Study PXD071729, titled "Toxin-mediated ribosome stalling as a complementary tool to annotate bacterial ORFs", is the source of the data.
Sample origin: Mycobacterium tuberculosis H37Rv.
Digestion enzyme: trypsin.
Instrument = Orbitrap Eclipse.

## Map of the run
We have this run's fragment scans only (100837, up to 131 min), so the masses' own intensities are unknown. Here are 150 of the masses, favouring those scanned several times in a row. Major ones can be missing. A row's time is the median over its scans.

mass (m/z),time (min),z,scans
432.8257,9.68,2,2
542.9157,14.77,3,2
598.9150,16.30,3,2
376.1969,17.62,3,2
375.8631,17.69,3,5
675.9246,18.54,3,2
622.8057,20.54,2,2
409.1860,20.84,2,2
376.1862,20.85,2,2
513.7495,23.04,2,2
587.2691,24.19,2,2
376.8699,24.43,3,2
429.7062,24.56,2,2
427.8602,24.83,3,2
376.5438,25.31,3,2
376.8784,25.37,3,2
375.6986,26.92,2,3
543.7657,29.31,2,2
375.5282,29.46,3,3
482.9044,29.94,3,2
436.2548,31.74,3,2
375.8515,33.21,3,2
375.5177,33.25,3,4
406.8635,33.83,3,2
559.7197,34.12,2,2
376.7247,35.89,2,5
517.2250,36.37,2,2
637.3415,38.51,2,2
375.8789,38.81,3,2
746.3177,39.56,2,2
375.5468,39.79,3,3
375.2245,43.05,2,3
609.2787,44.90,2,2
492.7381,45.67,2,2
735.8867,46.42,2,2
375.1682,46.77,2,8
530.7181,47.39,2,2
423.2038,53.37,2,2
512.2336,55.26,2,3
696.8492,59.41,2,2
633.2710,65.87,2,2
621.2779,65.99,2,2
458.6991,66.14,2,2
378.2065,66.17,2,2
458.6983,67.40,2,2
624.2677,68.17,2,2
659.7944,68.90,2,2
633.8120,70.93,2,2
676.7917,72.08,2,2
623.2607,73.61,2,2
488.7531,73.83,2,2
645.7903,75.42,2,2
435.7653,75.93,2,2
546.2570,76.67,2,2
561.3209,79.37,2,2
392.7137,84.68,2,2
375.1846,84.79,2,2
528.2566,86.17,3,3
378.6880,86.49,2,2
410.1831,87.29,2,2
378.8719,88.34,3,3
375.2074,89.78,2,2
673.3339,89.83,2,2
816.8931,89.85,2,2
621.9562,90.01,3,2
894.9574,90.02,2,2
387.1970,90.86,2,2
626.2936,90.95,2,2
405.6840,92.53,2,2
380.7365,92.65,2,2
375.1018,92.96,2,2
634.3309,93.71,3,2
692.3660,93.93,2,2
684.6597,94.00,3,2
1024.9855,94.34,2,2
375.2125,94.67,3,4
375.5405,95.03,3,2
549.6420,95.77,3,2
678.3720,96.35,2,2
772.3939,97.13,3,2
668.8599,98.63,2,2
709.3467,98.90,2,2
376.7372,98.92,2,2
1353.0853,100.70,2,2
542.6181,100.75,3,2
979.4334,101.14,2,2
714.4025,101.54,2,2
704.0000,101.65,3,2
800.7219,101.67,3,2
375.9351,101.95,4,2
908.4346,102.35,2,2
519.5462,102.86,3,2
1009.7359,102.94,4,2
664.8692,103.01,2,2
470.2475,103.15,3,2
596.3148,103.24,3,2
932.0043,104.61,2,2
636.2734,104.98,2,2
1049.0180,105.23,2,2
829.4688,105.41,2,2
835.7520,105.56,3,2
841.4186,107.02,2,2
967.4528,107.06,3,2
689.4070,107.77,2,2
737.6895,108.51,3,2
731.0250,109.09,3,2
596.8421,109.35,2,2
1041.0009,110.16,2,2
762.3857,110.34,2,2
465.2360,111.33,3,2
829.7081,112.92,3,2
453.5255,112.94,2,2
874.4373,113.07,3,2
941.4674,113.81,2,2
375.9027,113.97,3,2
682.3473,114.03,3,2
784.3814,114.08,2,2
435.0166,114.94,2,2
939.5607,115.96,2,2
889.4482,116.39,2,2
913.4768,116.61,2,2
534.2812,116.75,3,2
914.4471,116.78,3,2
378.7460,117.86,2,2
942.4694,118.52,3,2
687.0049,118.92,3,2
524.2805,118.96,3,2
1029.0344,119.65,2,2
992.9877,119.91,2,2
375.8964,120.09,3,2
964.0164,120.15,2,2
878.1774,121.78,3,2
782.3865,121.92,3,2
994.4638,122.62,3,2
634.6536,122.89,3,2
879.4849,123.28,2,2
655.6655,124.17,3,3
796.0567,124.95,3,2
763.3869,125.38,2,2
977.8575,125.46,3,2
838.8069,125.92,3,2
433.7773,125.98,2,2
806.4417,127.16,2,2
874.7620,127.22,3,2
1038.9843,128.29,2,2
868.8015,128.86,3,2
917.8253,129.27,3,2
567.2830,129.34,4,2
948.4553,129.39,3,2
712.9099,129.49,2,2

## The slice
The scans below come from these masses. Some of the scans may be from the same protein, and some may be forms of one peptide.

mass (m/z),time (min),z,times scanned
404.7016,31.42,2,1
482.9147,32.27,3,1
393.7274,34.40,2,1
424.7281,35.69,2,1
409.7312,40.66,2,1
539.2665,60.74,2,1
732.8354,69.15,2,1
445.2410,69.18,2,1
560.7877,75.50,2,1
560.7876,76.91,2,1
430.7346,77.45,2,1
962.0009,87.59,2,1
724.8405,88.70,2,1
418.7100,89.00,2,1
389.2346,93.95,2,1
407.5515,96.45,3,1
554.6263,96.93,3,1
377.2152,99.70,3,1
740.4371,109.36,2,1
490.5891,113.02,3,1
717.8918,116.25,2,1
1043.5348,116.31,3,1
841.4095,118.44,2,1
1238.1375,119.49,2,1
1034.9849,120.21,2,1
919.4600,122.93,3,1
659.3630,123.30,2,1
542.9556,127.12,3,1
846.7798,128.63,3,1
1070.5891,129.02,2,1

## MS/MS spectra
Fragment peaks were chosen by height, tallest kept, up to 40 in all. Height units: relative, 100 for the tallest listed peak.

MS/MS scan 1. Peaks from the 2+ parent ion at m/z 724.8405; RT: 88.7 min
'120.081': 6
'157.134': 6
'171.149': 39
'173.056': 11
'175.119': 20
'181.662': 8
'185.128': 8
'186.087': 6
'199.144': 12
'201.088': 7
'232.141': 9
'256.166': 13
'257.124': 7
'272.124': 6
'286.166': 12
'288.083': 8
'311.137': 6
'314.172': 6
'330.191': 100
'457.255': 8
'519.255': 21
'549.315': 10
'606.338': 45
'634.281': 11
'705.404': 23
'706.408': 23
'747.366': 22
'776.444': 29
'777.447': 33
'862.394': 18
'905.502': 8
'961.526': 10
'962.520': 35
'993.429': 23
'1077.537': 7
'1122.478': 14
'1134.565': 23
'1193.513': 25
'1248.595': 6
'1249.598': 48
Best hit: AAIAEMDLDSAEGR
Confidence in the match: very strong, 99%
Protein: DNA primase (dnaG, P9WNW1)
Matched peaks:
175.119  y1
232.141  y2
256.166  b3
519.255  y5
634.281  y6
747.366  y7
862.394  y8
993.429  y9
1122.478  y10
1193.513  y11
Probable second peptide in the scan: VVDGDGQAVGGAFVR, 2+, precursor 723.87. Ions: b2 199.144, b3 314.172, y5 549.315, y6 606.338, y7 705.404, y8 776.444, y10 961.526, y13 1248.595

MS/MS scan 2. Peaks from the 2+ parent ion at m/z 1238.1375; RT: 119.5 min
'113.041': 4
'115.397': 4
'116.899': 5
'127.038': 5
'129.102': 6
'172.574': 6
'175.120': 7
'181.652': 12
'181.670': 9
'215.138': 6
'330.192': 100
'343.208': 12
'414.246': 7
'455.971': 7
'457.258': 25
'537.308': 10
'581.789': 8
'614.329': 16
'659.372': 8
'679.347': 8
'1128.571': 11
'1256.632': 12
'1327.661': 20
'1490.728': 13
Best hit: LLAANAAAAAFYAQALQSDEAAPAR
Confidence in the match: strong, 90%
Protein: DNA primase (dnaG, P9WNW1)
Matched peaks:
175.120  y1
343.208  y3
414.246  y4
537.308  b6-NH3
614.329  y6
1128.571  y11
1256.632  y12
1327.661  y13
1490.728  y14

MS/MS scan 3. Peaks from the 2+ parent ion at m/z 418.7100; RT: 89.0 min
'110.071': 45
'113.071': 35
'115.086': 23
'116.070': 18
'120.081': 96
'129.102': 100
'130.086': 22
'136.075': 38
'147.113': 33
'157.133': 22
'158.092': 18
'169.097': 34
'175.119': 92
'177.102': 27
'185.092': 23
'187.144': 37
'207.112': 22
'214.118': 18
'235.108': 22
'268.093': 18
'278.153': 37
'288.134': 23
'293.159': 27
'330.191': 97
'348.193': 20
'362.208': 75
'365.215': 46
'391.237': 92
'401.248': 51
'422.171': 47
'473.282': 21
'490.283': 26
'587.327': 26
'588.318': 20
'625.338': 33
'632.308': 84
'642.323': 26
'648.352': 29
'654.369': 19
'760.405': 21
Best hit: GMSAMLAR
Confidence in the match: strong, 90%
Protein: Uncharacterized SufE-like protein Rv3284 (Rv3284, P9WGC3)
Matched peaks:
158.092  y1-NH3
175.119  y1
490.283  y4
648.352  y6

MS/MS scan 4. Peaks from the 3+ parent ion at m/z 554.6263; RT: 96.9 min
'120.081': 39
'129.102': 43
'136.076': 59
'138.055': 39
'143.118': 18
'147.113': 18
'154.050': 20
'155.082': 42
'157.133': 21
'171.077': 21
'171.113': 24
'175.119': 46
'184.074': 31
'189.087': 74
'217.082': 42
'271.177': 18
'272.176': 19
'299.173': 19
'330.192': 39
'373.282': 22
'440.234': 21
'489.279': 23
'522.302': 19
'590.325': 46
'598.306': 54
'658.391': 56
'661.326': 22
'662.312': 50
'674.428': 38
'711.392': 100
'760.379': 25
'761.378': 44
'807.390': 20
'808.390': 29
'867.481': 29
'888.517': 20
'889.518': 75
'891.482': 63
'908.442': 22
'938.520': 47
Best hit: IGHTISYTGAATSVQR
Confidence in the match: strong, 90%
Protein: DNA primase (dnaG, P9WNW1)
Matched peaks:
136.076  immonium Y
143.118  a2
171.113  b2
175.119  y1
489.279  y4
522.302  b5
590.325  y5
Probable second peptide in the scan: VAAGVLSAGHAR, 2+, precursor 554.82. Ions: b4 299.173, y4 440.234, y6 598.306, y7 711.392, y9 867.481, y10 938.520

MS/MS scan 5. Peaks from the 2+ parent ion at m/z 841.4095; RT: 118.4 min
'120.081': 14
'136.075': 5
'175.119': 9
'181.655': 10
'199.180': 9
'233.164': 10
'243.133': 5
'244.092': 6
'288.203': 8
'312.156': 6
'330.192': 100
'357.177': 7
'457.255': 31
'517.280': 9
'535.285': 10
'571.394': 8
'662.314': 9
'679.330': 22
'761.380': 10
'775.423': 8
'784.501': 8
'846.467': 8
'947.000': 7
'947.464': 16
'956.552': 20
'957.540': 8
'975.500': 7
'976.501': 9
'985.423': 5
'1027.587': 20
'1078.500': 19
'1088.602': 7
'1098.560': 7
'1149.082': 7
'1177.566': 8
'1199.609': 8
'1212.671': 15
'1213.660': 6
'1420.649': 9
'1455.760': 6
Best hit: FIGDAVMWVSSSPER picked at isotope +1
Confidence in the match: very strong, 99%
Protein: Uncharacterized protein Rv2212 (Rv2212, P9WMU7)
Matched peaks:
120.081  immonium F
175.119  y1
233.164  a2
244.092  int. GDA
357.177  int. IGDA
662.314  y6
761.380  y7
947.464  y8
1078.500  y9
1177.566  y10
1420.649  y13

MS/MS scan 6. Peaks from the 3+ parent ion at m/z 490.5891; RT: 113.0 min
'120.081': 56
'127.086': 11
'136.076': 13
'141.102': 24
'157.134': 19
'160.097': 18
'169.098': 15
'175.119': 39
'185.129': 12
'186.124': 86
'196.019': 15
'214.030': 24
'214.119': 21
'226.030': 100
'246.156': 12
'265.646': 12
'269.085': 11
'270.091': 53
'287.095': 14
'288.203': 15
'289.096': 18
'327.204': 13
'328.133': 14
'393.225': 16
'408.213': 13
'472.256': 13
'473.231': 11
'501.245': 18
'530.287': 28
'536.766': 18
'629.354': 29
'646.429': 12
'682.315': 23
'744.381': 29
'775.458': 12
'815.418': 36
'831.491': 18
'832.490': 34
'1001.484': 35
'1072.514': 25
Best hit: NVLAAGEADVHFAR
Confidence in the match: very strong, 99%
Protein: Conserved protein (Rv1598c, O06592)
Matched peaks:
120.081  immonium F
157.134  int. LA-CO
175.119  y1
185.129  int. LA
186.124  a2
214.119  b2
246.156  y2
265.646  y4^2
327.204  b3
393.225  y3
408.213  y7^2
501.245  y9^2
530.287  y4
536.766  y10^2
629.354  y5
744.381  y6
815.418  y7
1001.484  y9
1072.514  y10

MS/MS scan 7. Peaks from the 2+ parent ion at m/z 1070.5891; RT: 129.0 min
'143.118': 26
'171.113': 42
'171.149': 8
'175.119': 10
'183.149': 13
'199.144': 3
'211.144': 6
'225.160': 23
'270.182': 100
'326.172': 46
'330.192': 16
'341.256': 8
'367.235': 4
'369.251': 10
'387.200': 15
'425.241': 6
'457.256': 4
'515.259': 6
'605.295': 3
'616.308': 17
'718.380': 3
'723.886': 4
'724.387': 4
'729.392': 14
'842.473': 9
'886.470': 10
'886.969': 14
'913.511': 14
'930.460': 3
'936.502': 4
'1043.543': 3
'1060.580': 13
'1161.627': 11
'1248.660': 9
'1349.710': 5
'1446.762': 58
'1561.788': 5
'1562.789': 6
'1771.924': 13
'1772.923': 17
Best hit: AVVVPLDPTSTFALITQPDR
Confidence in the match: very strong, 99%
Protein: Probable transcriptional regulatory protein (Possibly ArsR-family) (Rv0576, O53773)
Matched peaks:
143.118  a2
171.113  b2
171.149  int. VV-CO
175.119  y1
183.149  int. PL-CO
199.144  int. VV
211.144  int. PL
270.182  b3
326.172  int. PLD
341.256  a4
369.251  b4
387.200  y3
425.241  int. VPLD
515.259  y4
605.295  int. PTSTFA
616.308  y5
723.886  y13^2
724.387  y13^2 isotope
729.392  y6
842.473  y7
886.470  y16^2
886.969  y16^2 isotope
913.511  y8
1060.580  y9
1161.627  y10
1248.660  y11
1349.710  y12
1446.762  y13
1561.788  y14
1562.789  y14 isotope
1771.924  y16
1772.923  y16 isotope

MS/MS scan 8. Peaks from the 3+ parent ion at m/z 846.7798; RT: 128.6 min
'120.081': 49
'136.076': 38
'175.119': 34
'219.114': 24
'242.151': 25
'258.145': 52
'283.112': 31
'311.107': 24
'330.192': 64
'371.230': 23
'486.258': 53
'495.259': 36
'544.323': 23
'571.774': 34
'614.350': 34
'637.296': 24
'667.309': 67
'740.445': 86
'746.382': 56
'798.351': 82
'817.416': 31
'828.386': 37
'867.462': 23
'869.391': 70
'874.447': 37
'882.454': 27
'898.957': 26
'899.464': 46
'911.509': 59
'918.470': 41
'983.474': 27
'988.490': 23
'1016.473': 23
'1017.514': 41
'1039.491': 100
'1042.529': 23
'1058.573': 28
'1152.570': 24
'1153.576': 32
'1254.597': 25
Best hit: AGLAYGTVLALNGDYFGNPVNLAAR picked at isotope +1
Confidence in the match: strong, 90%
Protein: Uncharacterized protein Rv2212 (Rv2212, P9WMU7)
Matched peaks:
120.081  immonium F
136.076  immonium Y
175.119  y1
242.151  b3
258.145  int. GTV
371.230  int. GTVL
544.323  y5
740.445  y7
911.509  y9
1058.573  y10

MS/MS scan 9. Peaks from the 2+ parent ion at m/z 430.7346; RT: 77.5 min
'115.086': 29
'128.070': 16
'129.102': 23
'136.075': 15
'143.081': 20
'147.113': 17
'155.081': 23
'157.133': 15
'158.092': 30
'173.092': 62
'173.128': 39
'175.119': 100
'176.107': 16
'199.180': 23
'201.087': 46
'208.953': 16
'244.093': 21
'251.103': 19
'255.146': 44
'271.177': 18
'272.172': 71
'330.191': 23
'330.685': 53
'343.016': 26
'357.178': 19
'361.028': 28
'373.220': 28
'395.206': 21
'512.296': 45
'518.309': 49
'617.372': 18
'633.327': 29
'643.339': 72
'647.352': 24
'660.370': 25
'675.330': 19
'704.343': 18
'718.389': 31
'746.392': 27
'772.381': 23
Best hit: AAAEFVPR
Confidence in the match: very strong, 99%
Protein: Uncharacterized protein Rv2212 (Rv2212, P9WMU7)
Matched peaks:
115.086  a2
143.081  b2
158.092  y1-NH3
175.119  y1
255.146  y2-NH3
272.172  y2
518.309  y4
647.352  y5
718.389  y6

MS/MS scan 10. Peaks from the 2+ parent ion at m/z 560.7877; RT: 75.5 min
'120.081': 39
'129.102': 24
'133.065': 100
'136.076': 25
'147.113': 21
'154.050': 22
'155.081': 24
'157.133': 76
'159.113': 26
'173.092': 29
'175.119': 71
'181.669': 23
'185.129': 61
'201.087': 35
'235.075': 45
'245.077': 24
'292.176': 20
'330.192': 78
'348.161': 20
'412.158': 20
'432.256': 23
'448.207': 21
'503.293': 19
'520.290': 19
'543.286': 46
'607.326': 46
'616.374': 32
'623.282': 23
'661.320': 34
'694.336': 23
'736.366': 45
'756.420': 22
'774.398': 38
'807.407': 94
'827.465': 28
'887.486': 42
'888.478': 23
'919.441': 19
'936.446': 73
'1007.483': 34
Best hit: LAEAESTMIR
Confidence in the match: very strong, 99%
Protein: Uncharacterized protein Rv2212 (Rv2212, P9WMU7)
Matched peaks:
157.133  a2
175.119  y1
185.129  b2
520.290  y4
607.326  y5
736.366  y6
807.407  y7
936.446  y8
1007.483  y9

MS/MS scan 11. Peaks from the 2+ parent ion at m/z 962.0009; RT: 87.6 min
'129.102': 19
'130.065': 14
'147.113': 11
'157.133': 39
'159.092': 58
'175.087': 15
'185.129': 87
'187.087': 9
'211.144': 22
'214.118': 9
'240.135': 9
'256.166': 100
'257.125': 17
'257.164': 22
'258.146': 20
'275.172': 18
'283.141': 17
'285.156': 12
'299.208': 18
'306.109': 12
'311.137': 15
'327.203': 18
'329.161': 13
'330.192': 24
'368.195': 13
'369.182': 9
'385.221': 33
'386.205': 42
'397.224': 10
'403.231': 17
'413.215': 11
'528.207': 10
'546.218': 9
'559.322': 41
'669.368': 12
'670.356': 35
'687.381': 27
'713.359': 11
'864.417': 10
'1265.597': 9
Best hit: unknown

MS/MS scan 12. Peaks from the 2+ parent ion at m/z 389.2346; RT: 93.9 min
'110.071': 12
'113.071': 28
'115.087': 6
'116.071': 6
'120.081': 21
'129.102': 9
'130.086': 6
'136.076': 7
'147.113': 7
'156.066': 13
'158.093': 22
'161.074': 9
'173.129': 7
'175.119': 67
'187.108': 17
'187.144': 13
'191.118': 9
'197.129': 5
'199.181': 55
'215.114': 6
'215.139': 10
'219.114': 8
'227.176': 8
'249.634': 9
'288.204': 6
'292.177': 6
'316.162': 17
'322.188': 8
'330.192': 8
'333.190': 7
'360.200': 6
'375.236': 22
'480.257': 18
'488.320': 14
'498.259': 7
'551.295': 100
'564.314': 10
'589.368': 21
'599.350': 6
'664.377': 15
Best hit: LIAFTGR
Confidence in the match: very strong, 99%
Protein: Probable transcriptional regulatory protein (Possibly ArsR-family) (Rv0576, O53773)
Matched peaks:
120.081  immonium F
158.093  y1-NH3
175.119  y1
191.118  int. AF-CO
199.181  a2
215.114  y2-NH3
219.114  int. AF
227.176  b2
316.162  y3-NH3
333.190  y3
480.257  y4
551.295  y5
664.377  y6

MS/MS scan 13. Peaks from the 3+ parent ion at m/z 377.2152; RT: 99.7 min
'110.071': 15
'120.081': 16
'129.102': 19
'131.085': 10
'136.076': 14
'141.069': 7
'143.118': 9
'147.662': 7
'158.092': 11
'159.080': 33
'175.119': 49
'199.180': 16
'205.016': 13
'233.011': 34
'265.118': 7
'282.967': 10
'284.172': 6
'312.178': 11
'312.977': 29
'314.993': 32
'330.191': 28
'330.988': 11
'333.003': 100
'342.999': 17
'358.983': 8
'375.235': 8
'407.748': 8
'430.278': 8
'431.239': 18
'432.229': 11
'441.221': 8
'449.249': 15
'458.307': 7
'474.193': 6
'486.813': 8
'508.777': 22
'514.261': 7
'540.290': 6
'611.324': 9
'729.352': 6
Best hit: ISDRDIAAIR
Confidence in the match: strong, 90%
Protein: DNA primase (dnaG, P9WNW1)
Matched peaks:
158.092  y1-NH3
175.119  y1
407.748  y7^2
430.278  y4
508.777  y9^2

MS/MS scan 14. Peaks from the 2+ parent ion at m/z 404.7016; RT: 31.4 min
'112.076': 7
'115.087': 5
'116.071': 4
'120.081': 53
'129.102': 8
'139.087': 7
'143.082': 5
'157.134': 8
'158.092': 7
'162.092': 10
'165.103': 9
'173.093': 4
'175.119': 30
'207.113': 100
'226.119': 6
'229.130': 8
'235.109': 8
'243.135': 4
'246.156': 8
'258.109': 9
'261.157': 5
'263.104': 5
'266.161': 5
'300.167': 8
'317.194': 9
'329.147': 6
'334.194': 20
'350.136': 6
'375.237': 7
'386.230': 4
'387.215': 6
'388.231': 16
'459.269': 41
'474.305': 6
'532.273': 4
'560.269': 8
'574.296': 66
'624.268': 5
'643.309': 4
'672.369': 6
Best hit: SFDAAAAR
Confidence in the match: very strong, 99%
Protein: DNA primase (dnaG, P9WNW1)
Matched peaks:
115.087  int. AA-CO
120.081  immonium F
143.082  int. AA
158.092  y1-NH3
175.119  y1
207.113  a2
229.130  y2-NH3
235.109  b2
246.156  y2
258.109  int. DAA
263.104  int. FD
300.167  y3-NH3
317.194  y3
329.147  int. DAAA
350.136  b3
388.231  y4
459.269  y5
574.296  y6

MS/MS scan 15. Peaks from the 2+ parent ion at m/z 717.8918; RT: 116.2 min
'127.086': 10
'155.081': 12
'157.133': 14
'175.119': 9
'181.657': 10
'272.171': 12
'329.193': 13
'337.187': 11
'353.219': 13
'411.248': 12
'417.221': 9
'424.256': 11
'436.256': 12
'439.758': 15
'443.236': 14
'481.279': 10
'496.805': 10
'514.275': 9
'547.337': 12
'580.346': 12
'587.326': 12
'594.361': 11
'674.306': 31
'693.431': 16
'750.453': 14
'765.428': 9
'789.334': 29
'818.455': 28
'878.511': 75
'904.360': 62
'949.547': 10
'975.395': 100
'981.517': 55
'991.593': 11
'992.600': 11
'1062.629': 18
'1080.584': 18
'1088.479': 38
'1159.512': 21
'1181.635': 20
Best hit: GPVTVYGVDKFPR
Confidence in the match: very strong, 99%
Protein: 2,3,4,5-tetrahydropyridine-2,6-dicarboxylate N-succinyltransferase (dapD, P9WP21)
Matched peaks:
127.086  a2
155.081  b2
175.119  y1
272.171  y2
337.187  b4-H2O
436.256  b5-H2O
547.337  y4
818.455  y7
981.517  y8
1080.584  y9
1181.635  y10
Probable second peptide in the scan: IPAALAGVGAGLAIADDC[Carbamidomethyl]ANGPR, 3+, precursor 717.37. Ions: y3 329.193, b4 353.219, y4 443.236, y5 514.275, b7 594.361, y6 674.306, b8 693.431, b9 750.453, y7 789.334, b11 878.511, y8 904.360, y9 975.395, b12 991.593, b13 1062.629, y10 1088.479, y11 1159.512

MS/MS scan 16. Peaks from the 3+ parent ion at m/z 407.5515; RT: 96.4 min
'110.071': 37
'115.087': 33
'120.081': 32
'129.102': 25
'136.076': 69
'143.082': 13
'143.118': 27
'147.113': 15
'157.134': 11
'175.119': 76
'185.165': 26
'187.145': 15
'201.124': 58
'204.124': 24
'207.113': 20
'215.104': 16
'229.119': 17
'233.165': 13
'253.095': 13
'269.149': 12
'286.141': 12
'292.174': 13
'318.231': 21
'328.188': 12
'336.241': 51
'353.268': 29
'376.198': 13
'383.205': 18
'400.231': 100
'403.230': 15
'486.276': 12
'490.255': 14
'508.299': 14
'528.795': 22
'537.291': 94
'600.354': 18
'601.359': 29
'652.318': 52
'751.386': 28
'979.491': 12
Best hit: AAVDLVDHPGAR
Confidence in the match: very strong, 99%
Protein: Uncharacterized protein Rv2212 (Rv2212, P9WMU7)
Matched peaks:
110.071  immonium H
115.087  a2
143.082  b2
175.119  y1
201.124  int. DL-CO
215.104  int. VD
229.119  int. DL
253.095  int. DH
269.149  y5^2
286.141  int. AVD
328.188  int. VDL
376.198  y7^2
383.205  y4-NH3
400.231  y4
490.255  y9^2
537.291  y5
652.318  y6
751.386  y7
979.491  y9

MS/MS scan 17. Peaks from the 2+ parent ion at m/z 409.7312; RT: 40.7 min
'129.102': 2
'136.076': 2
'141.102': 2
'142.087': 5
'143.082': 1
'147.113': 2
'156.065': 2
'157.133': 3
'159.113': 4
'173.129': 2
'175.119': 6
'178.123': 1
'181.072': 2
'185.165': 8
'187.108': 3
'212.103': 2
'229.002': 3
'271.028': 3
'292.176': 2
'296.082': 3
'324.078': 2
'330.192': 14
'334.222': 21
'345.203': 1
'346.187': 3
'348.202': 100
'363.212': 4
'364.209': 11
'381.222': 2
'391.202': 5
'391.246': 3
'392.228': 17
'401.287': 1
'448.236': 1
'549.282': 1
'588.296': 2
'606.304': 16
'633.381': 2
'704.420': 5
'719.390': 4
Best hit: VLGTAMAR
Confidence in the match: strong, 90%
Protein: Uncharacterized protein Rv2212 (Rv2212, P9WMU7)
Matched peaks:
175.119  y1
185.165  a2
448.236  y4
549.282  y5
588.296  y6-H2O
606.304  y6
719.390  y7

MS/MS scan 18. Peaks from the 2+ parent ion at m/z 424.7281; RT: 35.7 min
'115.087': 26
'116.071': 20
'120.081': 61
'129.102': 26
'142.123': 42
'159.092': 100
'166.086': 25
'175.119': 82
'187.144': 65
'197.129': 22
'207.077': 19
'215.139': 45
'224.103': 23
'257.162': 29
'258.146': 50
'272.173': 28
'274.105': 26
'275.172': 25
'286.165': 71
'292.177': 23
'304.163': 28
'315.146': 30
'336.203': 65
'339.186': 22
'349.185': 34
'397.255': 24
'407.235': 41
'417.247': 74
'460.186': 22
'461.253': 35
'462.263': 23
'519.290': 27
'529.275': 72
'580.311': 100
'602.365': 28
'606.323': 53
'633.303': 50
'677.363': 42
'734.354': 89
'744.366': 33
Best hit: ELSGLSSR
Confidence in the match: very strong, 99%
Protein: Conserved hypothetical membrane protein (Rv1565c, O06625)
Matched peaks:
175.119  y1
215.139  a2
349.185  y3
462.263  y4
519.290  y5
606.323  y6

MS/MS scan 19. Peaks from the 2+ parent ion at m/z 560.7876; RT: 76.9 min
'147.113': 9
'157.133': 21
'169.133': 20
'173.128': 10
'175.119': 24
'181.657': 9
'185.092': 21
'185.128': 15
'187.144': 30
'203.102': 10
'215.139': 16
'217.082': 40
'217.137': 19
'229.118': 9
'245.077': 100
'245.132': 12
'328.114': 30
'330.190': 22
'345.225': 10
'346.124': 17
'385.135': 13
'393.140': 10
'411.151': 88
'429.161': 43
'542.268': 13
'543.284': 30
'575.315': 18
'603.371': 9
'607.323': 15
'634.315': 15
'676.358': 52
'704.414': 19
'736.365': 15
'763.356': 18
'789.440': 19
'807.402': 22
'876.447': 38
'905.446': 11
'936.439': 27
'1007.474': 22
The same precursor as scan 10. Shared peaks include scan 10's b2, y1, y5, y6, y7, y8 and y9.
Best hit: LAEAESTMIR
Confidence in the match: very strong, 99%
Protein: Uncharacterized protein Rv2212 (Rv2212, P9WMU7)
Matched peaks:
157.133  a2
175.119  y1
185.128  b2
607.323  y5
736.365  y6
807.402  y7
936.439  y8
1007.474  y9

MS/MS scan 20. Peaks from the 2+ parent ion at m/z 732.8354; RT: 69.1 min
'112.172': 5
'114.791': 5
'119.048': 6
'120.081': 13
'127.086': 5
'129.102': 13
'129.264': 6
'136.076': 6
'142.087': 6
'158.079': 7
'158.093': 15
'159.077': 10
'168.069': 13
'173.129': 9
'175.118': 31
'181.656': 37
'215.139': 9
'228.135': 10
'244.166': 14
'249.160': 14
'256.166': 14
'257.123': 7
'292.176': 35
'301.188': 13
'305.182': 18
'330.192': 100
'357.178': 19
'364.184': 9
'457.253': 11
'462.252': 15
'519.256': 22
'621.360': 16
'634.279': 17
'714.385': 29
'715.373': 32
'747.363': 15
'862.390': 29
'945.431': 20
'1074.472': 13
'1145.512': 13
Relative to scan 1, the neutral mass is about 15.99 Da heavier. Shared peaks include that scan's b3, y1, y5, y6, y7 and y8.
Best hit: AAIAEM[Oxidation]DLDSAEGR
Confidence in the match: strong, 90%
Protein: DNA primase (dnaG, P9WNW1)
Matched peaks:
158.093  y1-NH3
175.118  y1
256.166  b3
519.256  y5
634.279  y6
747.363  y7
862.390  y8
945.431  y9-CH4SO
1074.472  y10-CH4SO
1145.512  y11-CH4SO

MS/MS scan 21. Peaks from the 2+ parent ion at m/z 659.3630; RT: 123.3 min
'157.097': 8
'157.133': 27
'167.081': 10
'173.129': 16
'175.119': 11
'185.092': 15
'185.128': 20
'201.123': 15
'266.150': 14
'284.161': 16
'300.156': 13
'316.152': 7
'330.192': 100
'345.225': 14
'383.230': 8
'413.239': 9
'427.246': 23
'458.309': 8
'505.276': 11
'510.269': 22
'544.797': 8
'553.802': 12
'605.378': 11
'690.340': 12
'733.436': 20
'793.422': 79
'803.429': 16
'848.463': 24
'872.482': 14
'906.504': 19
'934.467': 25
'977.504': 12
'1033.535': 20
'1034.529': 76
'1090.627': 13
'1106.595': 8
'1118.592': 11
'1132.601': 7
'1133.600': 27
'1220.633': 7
Best hit: ALVGEDGAFGLLR
Confidence in the match: very strong, 99%
Protein: Uncharacterized protein Rv2212 (Rv2212, P9WMU7)
Matched peaks:
157.097  int. VG
157.133  a2
175.119  y1
185.128  b2
458.309  y4
605.378  y5
733.436  y7
848.463  y8
977.504  y9
1034.529  y10
1133.600  y11

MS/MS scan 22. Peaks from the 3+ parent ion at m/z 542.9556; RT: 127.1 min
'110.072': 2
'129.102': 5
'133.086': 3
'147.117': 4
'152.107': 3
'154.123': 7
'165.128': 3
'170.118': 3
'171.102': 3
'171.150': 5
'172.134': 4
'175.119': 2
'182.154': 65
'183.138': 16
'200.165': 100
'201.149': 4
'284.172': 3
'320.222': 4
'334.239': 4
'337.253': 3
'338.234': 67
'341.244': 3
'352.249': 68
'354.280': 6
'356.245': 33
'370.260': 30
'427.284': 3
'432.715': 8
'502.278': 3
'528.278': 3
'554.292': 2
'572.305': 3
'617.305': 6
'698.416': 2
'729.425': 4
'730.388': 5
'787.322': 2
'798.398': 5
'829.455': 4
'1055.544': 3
Best hit: GKLDGTPEVIDFAHK
Confidence in the match: strong, 90%
Protein: Isocitrate dehydrogenase [NADP] 1 (icd-1, P9WKL1)
Matched peaks:
110.072  immonium H
129.102  y1-H2O
284.172  y2
502.278  y4
528.278  y9^2
554.292  b6-H2O
572.305  b6
617.305  y5
730.388  y6
798.398  b8
829.455  y7
1055.544  y9

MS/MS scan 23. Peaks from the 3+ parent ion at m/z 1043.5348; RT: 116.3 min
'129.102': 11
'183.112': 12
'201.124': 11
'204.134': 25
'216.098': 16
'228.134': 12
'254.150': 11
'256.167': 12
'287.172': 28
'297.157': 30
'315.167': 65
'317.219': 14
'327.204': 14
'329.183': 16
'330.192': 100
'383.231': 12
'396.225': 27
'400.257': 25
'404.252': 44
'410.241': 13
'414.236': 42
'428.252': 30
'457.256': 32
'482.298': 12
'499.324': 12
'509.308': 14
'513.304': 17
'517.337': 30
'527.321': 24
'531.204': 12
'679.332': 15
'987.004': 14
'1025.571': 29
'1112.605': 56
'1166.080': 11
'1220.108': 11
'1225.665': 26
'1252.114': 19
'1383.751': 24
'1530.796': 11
Best hit: ISAGVVVGDGSDVGGGASIM[Oxidation]GTLSGGGTHVISIGK
Confidence in the match: strong, 90%
Protein: 2,3,4,5-tetrahydropyridine-2,6-dicarboxylate N-succinyltransferase (dapD, P9WP21)
Matched peaks:
129.102  y1-H2O
183.112  b2-H2O
201.124  b2
204.134  y2
216.098  int. SAG
228.134  int. AGV
254.150  b3-H2O
256.167  int. GVV
315.167  int. SAGV
317.219  y3
327.204  int. AGVV
329.183  b4
400.257  a5
404.252  y4
410.241  b5-H2O
428.252  b5
499.324  y5-H2O
509.308  b6-H2O
517.337  y5
527.321  b6
987.004  y22^2
1025.571  y11
1112.605  y12
1166.080  y26^2
1220.108  y28-CH4SO^2
1252.114  y28^2
1383.751  y15
1530.796  y16

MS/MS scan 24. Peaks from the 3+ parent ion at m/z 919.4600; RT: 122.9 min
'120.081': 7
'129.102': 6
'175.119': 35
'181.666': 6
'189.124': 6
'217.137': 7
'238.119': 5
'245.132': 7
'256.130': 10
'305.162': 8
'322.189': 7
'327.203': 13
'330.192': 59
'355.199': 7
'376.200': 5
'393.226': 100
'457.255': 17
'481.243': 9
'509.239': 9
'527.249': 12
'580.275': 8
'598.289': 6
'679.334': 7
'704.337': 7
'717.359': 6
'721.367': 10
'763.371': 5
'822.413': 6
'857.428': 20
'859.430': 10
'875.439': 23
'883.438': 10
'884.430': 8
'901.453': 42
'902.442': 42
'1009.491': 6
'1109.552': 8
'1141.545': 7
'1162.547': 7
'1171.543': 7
Best hit: unidentified

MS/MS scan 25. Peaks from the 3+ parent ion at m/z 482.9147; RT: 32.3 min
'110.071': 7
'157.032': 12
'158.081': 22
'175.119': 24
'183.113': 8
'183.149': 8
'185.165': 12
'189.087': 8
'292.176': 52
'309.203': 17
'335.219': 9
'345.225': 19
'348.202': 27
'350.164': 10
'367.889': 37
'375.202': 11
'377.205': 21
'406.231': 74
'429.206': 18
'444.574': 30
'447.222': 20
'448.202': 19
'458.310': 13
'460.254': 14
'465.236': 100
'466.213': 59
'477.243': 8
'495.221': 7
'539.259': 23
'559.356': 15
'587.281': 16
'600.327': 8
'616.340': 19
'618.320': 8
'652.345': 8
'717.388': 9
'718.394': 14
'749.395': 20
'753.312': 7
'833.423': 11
Best hit: DDDRRTETIAVR
Confidence in the match: strong, 90%
Protein: 2,3,4,5-tetrahydropyridine-2,6-dicarboxylate N-succinyltransferase (dapD, P9WP21)
Matched peaks:
175.119  y1
345.225  y3
367.889  y9^3
406.231  y10^3
444.574  y11^3
458.310  y4
477.243  p-NH3^3
495.221  b8^2
559.356  y5
587.281  b10^2
600.327  y10-NH3^2

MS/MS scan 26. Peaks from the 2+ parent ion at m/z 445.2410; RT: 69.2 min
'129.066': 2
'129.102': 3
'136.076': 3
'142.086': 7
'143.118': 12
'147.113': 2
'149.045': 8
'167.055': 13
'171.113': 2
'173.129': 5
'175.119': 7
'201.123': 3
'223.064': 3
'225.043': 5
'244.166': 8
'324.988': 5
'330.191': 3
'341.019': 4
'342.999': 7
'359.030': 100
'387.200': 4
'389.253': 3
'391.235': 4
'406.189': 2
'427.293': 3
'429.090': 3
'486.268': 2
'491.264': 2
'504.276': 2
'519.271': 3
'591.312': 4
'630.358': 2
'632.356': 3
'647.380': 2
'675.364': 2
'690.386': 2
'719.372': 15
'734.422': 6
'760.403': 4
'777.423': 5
Best hit: GIGASDLTR
Confidence in the match: very strong, 99%
Protein: Probable transcriptional regulatory protein (Possibly ArsR-family) (Rv0576, O53773)
Matched peaks:
143.118  a2
171.113  b2
175.119  y1
389.253  y3
486.268  y4-H2O
504.276  y4
591.312  y5
719.372  y7

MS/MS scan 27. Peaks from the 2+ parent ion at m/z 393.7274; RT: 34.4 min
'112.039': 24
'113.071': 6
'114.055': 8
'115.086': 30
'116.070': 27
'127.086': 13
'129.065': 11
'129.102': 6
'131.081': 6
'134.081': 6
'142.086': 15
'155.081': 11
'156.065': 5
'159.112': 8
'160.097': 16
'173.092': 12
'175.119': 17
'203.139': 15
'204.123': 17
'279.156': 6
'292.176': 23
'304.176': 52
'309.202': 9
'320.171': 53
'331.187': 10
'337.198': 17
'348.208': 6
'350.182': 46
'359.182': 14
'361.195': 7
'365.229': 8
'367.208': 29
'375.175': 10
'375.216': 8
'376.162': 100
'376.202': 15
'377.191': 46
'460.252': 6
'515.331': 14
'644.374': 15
Best hit: AAELQVR
Confidence in the match: strong, 90%
Protein: Uncharacterized protein Rv2212 (Rv2212, P9WMU7)
Matched peaks:
115.086  a2
175.119  y1
515.331  y4
644.374  y5

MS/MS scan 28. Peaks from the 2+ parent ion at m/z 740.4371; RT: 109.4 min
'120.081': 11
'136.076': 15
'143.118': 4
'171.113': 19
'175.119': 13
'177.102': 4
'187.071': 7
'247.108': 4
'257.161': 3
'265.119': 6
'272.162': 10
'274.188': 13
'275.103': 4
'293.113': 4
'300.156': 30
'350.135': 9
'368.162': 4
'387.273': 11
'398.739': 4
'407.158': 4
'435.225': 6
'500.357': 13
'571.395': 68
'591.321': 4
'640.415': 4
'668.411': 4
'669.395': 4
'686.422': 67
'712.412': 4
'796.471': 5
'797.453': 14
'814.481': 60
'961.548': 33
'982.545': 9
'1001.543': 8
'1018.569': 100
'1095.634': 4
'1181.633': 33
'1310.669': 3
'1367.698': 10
Best hit: SLAIIGAAAGAQLAPR
Confidence in the match: strong, 90%
Protein: Probable transcriptional regulatory protein (Possibly ArsR-family) (Rv0576, O53773)
Matched peaks:
175.119  y1
272.162  b3
712.412  y7
982.545  y11
1095.634  y12

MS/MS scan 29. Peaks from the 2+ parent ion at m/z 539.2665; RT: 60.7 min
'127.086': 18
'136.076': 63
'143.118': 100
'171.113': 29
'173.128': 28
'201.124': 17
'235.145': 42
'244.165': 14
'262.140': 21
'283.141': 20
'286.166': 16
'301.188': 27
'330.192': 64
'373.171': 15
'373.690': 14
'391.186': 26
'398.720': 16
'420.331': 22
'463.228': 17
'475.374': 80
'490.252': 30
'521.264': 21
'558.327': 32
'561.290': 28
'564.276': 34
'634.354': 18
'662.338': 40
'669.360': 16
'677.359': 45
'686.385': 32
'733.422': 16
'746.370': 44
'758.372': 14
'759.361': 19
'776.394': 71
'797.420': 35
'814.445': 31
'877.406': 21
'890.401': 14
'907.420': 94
Best hit: VTMPDSNSVK
Confidence in the match: weak, 60%
Could also be: anything else, weak, 40%
Protein: 2,3,4,5-tetrahydropyridine-2,6-dicarboxylate N-succinyltransferase (dapD, P9WP21), if the peptide is right
Matched peaks:
173.128  a2
201.124  b2
373.690  y7^2
746.370  y7
877.406  y8
Probable second peptide in the scan: VYQQSGLGPK, 2+, precursor 538.79. Ions: y2 244.165, y3 301.188, y6 558.327, y7 686.385, b7 776.394, y8 814.445

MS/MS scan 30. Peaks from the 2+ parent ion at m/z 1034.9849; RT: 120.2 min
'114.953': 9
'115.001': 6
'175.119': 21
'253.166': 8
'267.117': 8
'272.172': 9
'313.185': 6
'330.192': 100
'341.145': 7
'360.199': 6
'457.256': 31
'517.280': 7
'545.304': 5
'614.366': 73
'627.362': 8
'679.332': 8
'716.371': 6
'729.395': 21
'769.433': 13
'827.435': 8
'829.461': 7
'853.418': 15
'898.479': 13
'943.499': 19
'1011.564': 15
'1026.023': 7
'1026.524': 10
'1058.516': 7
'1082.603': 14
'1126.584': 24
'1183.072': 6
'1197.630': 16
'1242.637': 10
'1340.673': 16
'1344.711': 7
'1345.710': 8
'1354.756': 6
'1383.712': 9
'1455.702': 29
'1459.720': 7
Best hit: MYDSLDFDALEAAGIANPR
Confidence in the match: very strong, 99%
Protein: Uncharacterized protein Rv2212 (Rv2212, P9WMU7)
Matched peaks:
175.119  y1
267.117  a2
272.172  y2
457.256  y4
627.362  y6
769.433  y8
898.479  y9
1011.564  y10
1082.603  y11
1197.630  y12
1344.711  y13
1345.710  y13 isotope
1459.720  y14
Probable second peptide in the scan: LREELGEALDVDDGPTALR, 2+, precursor 1035.03. Ions: y6 614.366, y7 729.395, b7 827.435, y10 1058.516, b10 1126.584, y12 1242.637, b12 1340.673, b13 1455.702

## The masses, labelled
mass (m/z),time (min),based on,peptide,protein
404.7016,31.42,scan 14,SFDAAAAR,dnaG
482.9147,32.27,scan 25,DDDRRTETIAVR,dapD
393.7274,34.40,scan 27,AAELQVR,Rv2212
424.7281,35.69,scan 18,ELSGLSSR,Conserved hypothetical membrane protein (O06625)
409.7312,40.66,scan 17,VLGTAMAR,Rv2212
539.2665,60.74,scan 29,VTMPDSNSVK (uncertain),"dapD, if the peptide is right"
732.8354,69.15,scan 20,AAIAEM[Oxidation]DLDSAEGR,dnaG
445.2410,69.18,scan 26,GIGASDLTR,Probable transcriptional regulatory protein (Possibly ArsR-family) (O53773)
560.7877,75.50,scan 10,LAEAESTMIR,Rv2212
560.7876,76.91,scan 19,LAEAESTMIR,Rv2212
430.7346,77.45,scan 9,AAAEFVPR,Rv2212
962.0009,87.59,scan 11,unknown,-
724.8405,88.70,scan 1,AAIAEMDLDSAEGR,dnaG
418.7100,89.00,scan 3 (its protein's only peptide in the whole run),GMSAMLAR,Rv3284 (rests on one peptide)
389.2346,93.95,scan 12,LIAFTGR,Probable transcriptional regulatory protein (Possibly ArsR-family) (O53773)
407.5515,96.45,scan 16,AAVDLVDHPGAR,Rv2212
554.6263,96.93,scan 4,IGHTISYTGAATSVQR,dnaG
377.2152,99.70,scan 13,ISDRDIAAIR,dnaG
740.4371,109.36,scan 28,SLAIIGAAAGAQLAPR,Probable transcriptional regulatory protein (Possibly ArsR-family) (O53773)
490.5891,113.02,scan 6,NVLAAGEADVHFAR,Conserved protein (O06592)
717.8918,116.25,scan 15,GPVTVYGVDKFPR,dapD
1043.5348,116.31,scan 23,ISAGVVVGDGSDVGGGASIM[Oxidation]GTLSGGGTHVISIGK,dapD
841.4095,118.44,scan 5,FIGDAVMWVSSSPER picked at isotope +1,Rv2212
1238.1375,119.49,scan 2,LLAANAAAAAFYAQALQSDEAAPAR,dnaG
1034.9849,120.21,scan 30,MYDSLDFDALEAAGIANPR,Rv2212
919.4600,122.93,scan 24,unknown,-
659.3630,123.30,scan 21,ALVGEDGAFGLLR,Rv2212
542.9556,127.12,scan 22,GKLDGTPEVIDFAHK,icd-1
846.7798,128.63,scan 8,AGLAYGTVLALNGDYFGNPVNLAAR picked at isotope +1,Rv2212
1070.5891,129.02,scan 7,AVVVPLDPTSTFALITQPDR,Probable transcriptional regulatory protein (Possibly ArsR-family) (O53773)

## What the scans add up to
- Scans 1, 2, 4, 13, 14 and 20: 5 peptides of DNA primase (dnaG, P9WNW1). These scans cover residues 5-14, 94-109, 117-141, 148-155 and 382-395 of its 639 residues.
- Scans 5, 8, 9, 10, 16, 17, 19, 21, 27 and 30: 9 peptides of Uncharacterized protein Rv2212 (Rv2212, P9WMU7). These scans cover residues 1-19, 114-144, 167-174, 254-268 and 272-315 of its 378 residues.
- Scans 7, 12, 26 and 28: 4 peptides of Probable transcriptional regulatory protein (Possibly ArsR-family) (Rv0576, O53773). These scans cover residues 108-127, 267-275, 294-309 and 418-424 of its 434 residues.
- Scans 15, 23 and 25: 3 peptides of 2,3,4,5-tetrahydropyridine-2,6-dicarboxylate N-succinyltransferase (dapD, P9WP21). These scans cover residues 58-69, 138-150 and 202-236 of its 317 residues. Scan 29 may belong here too.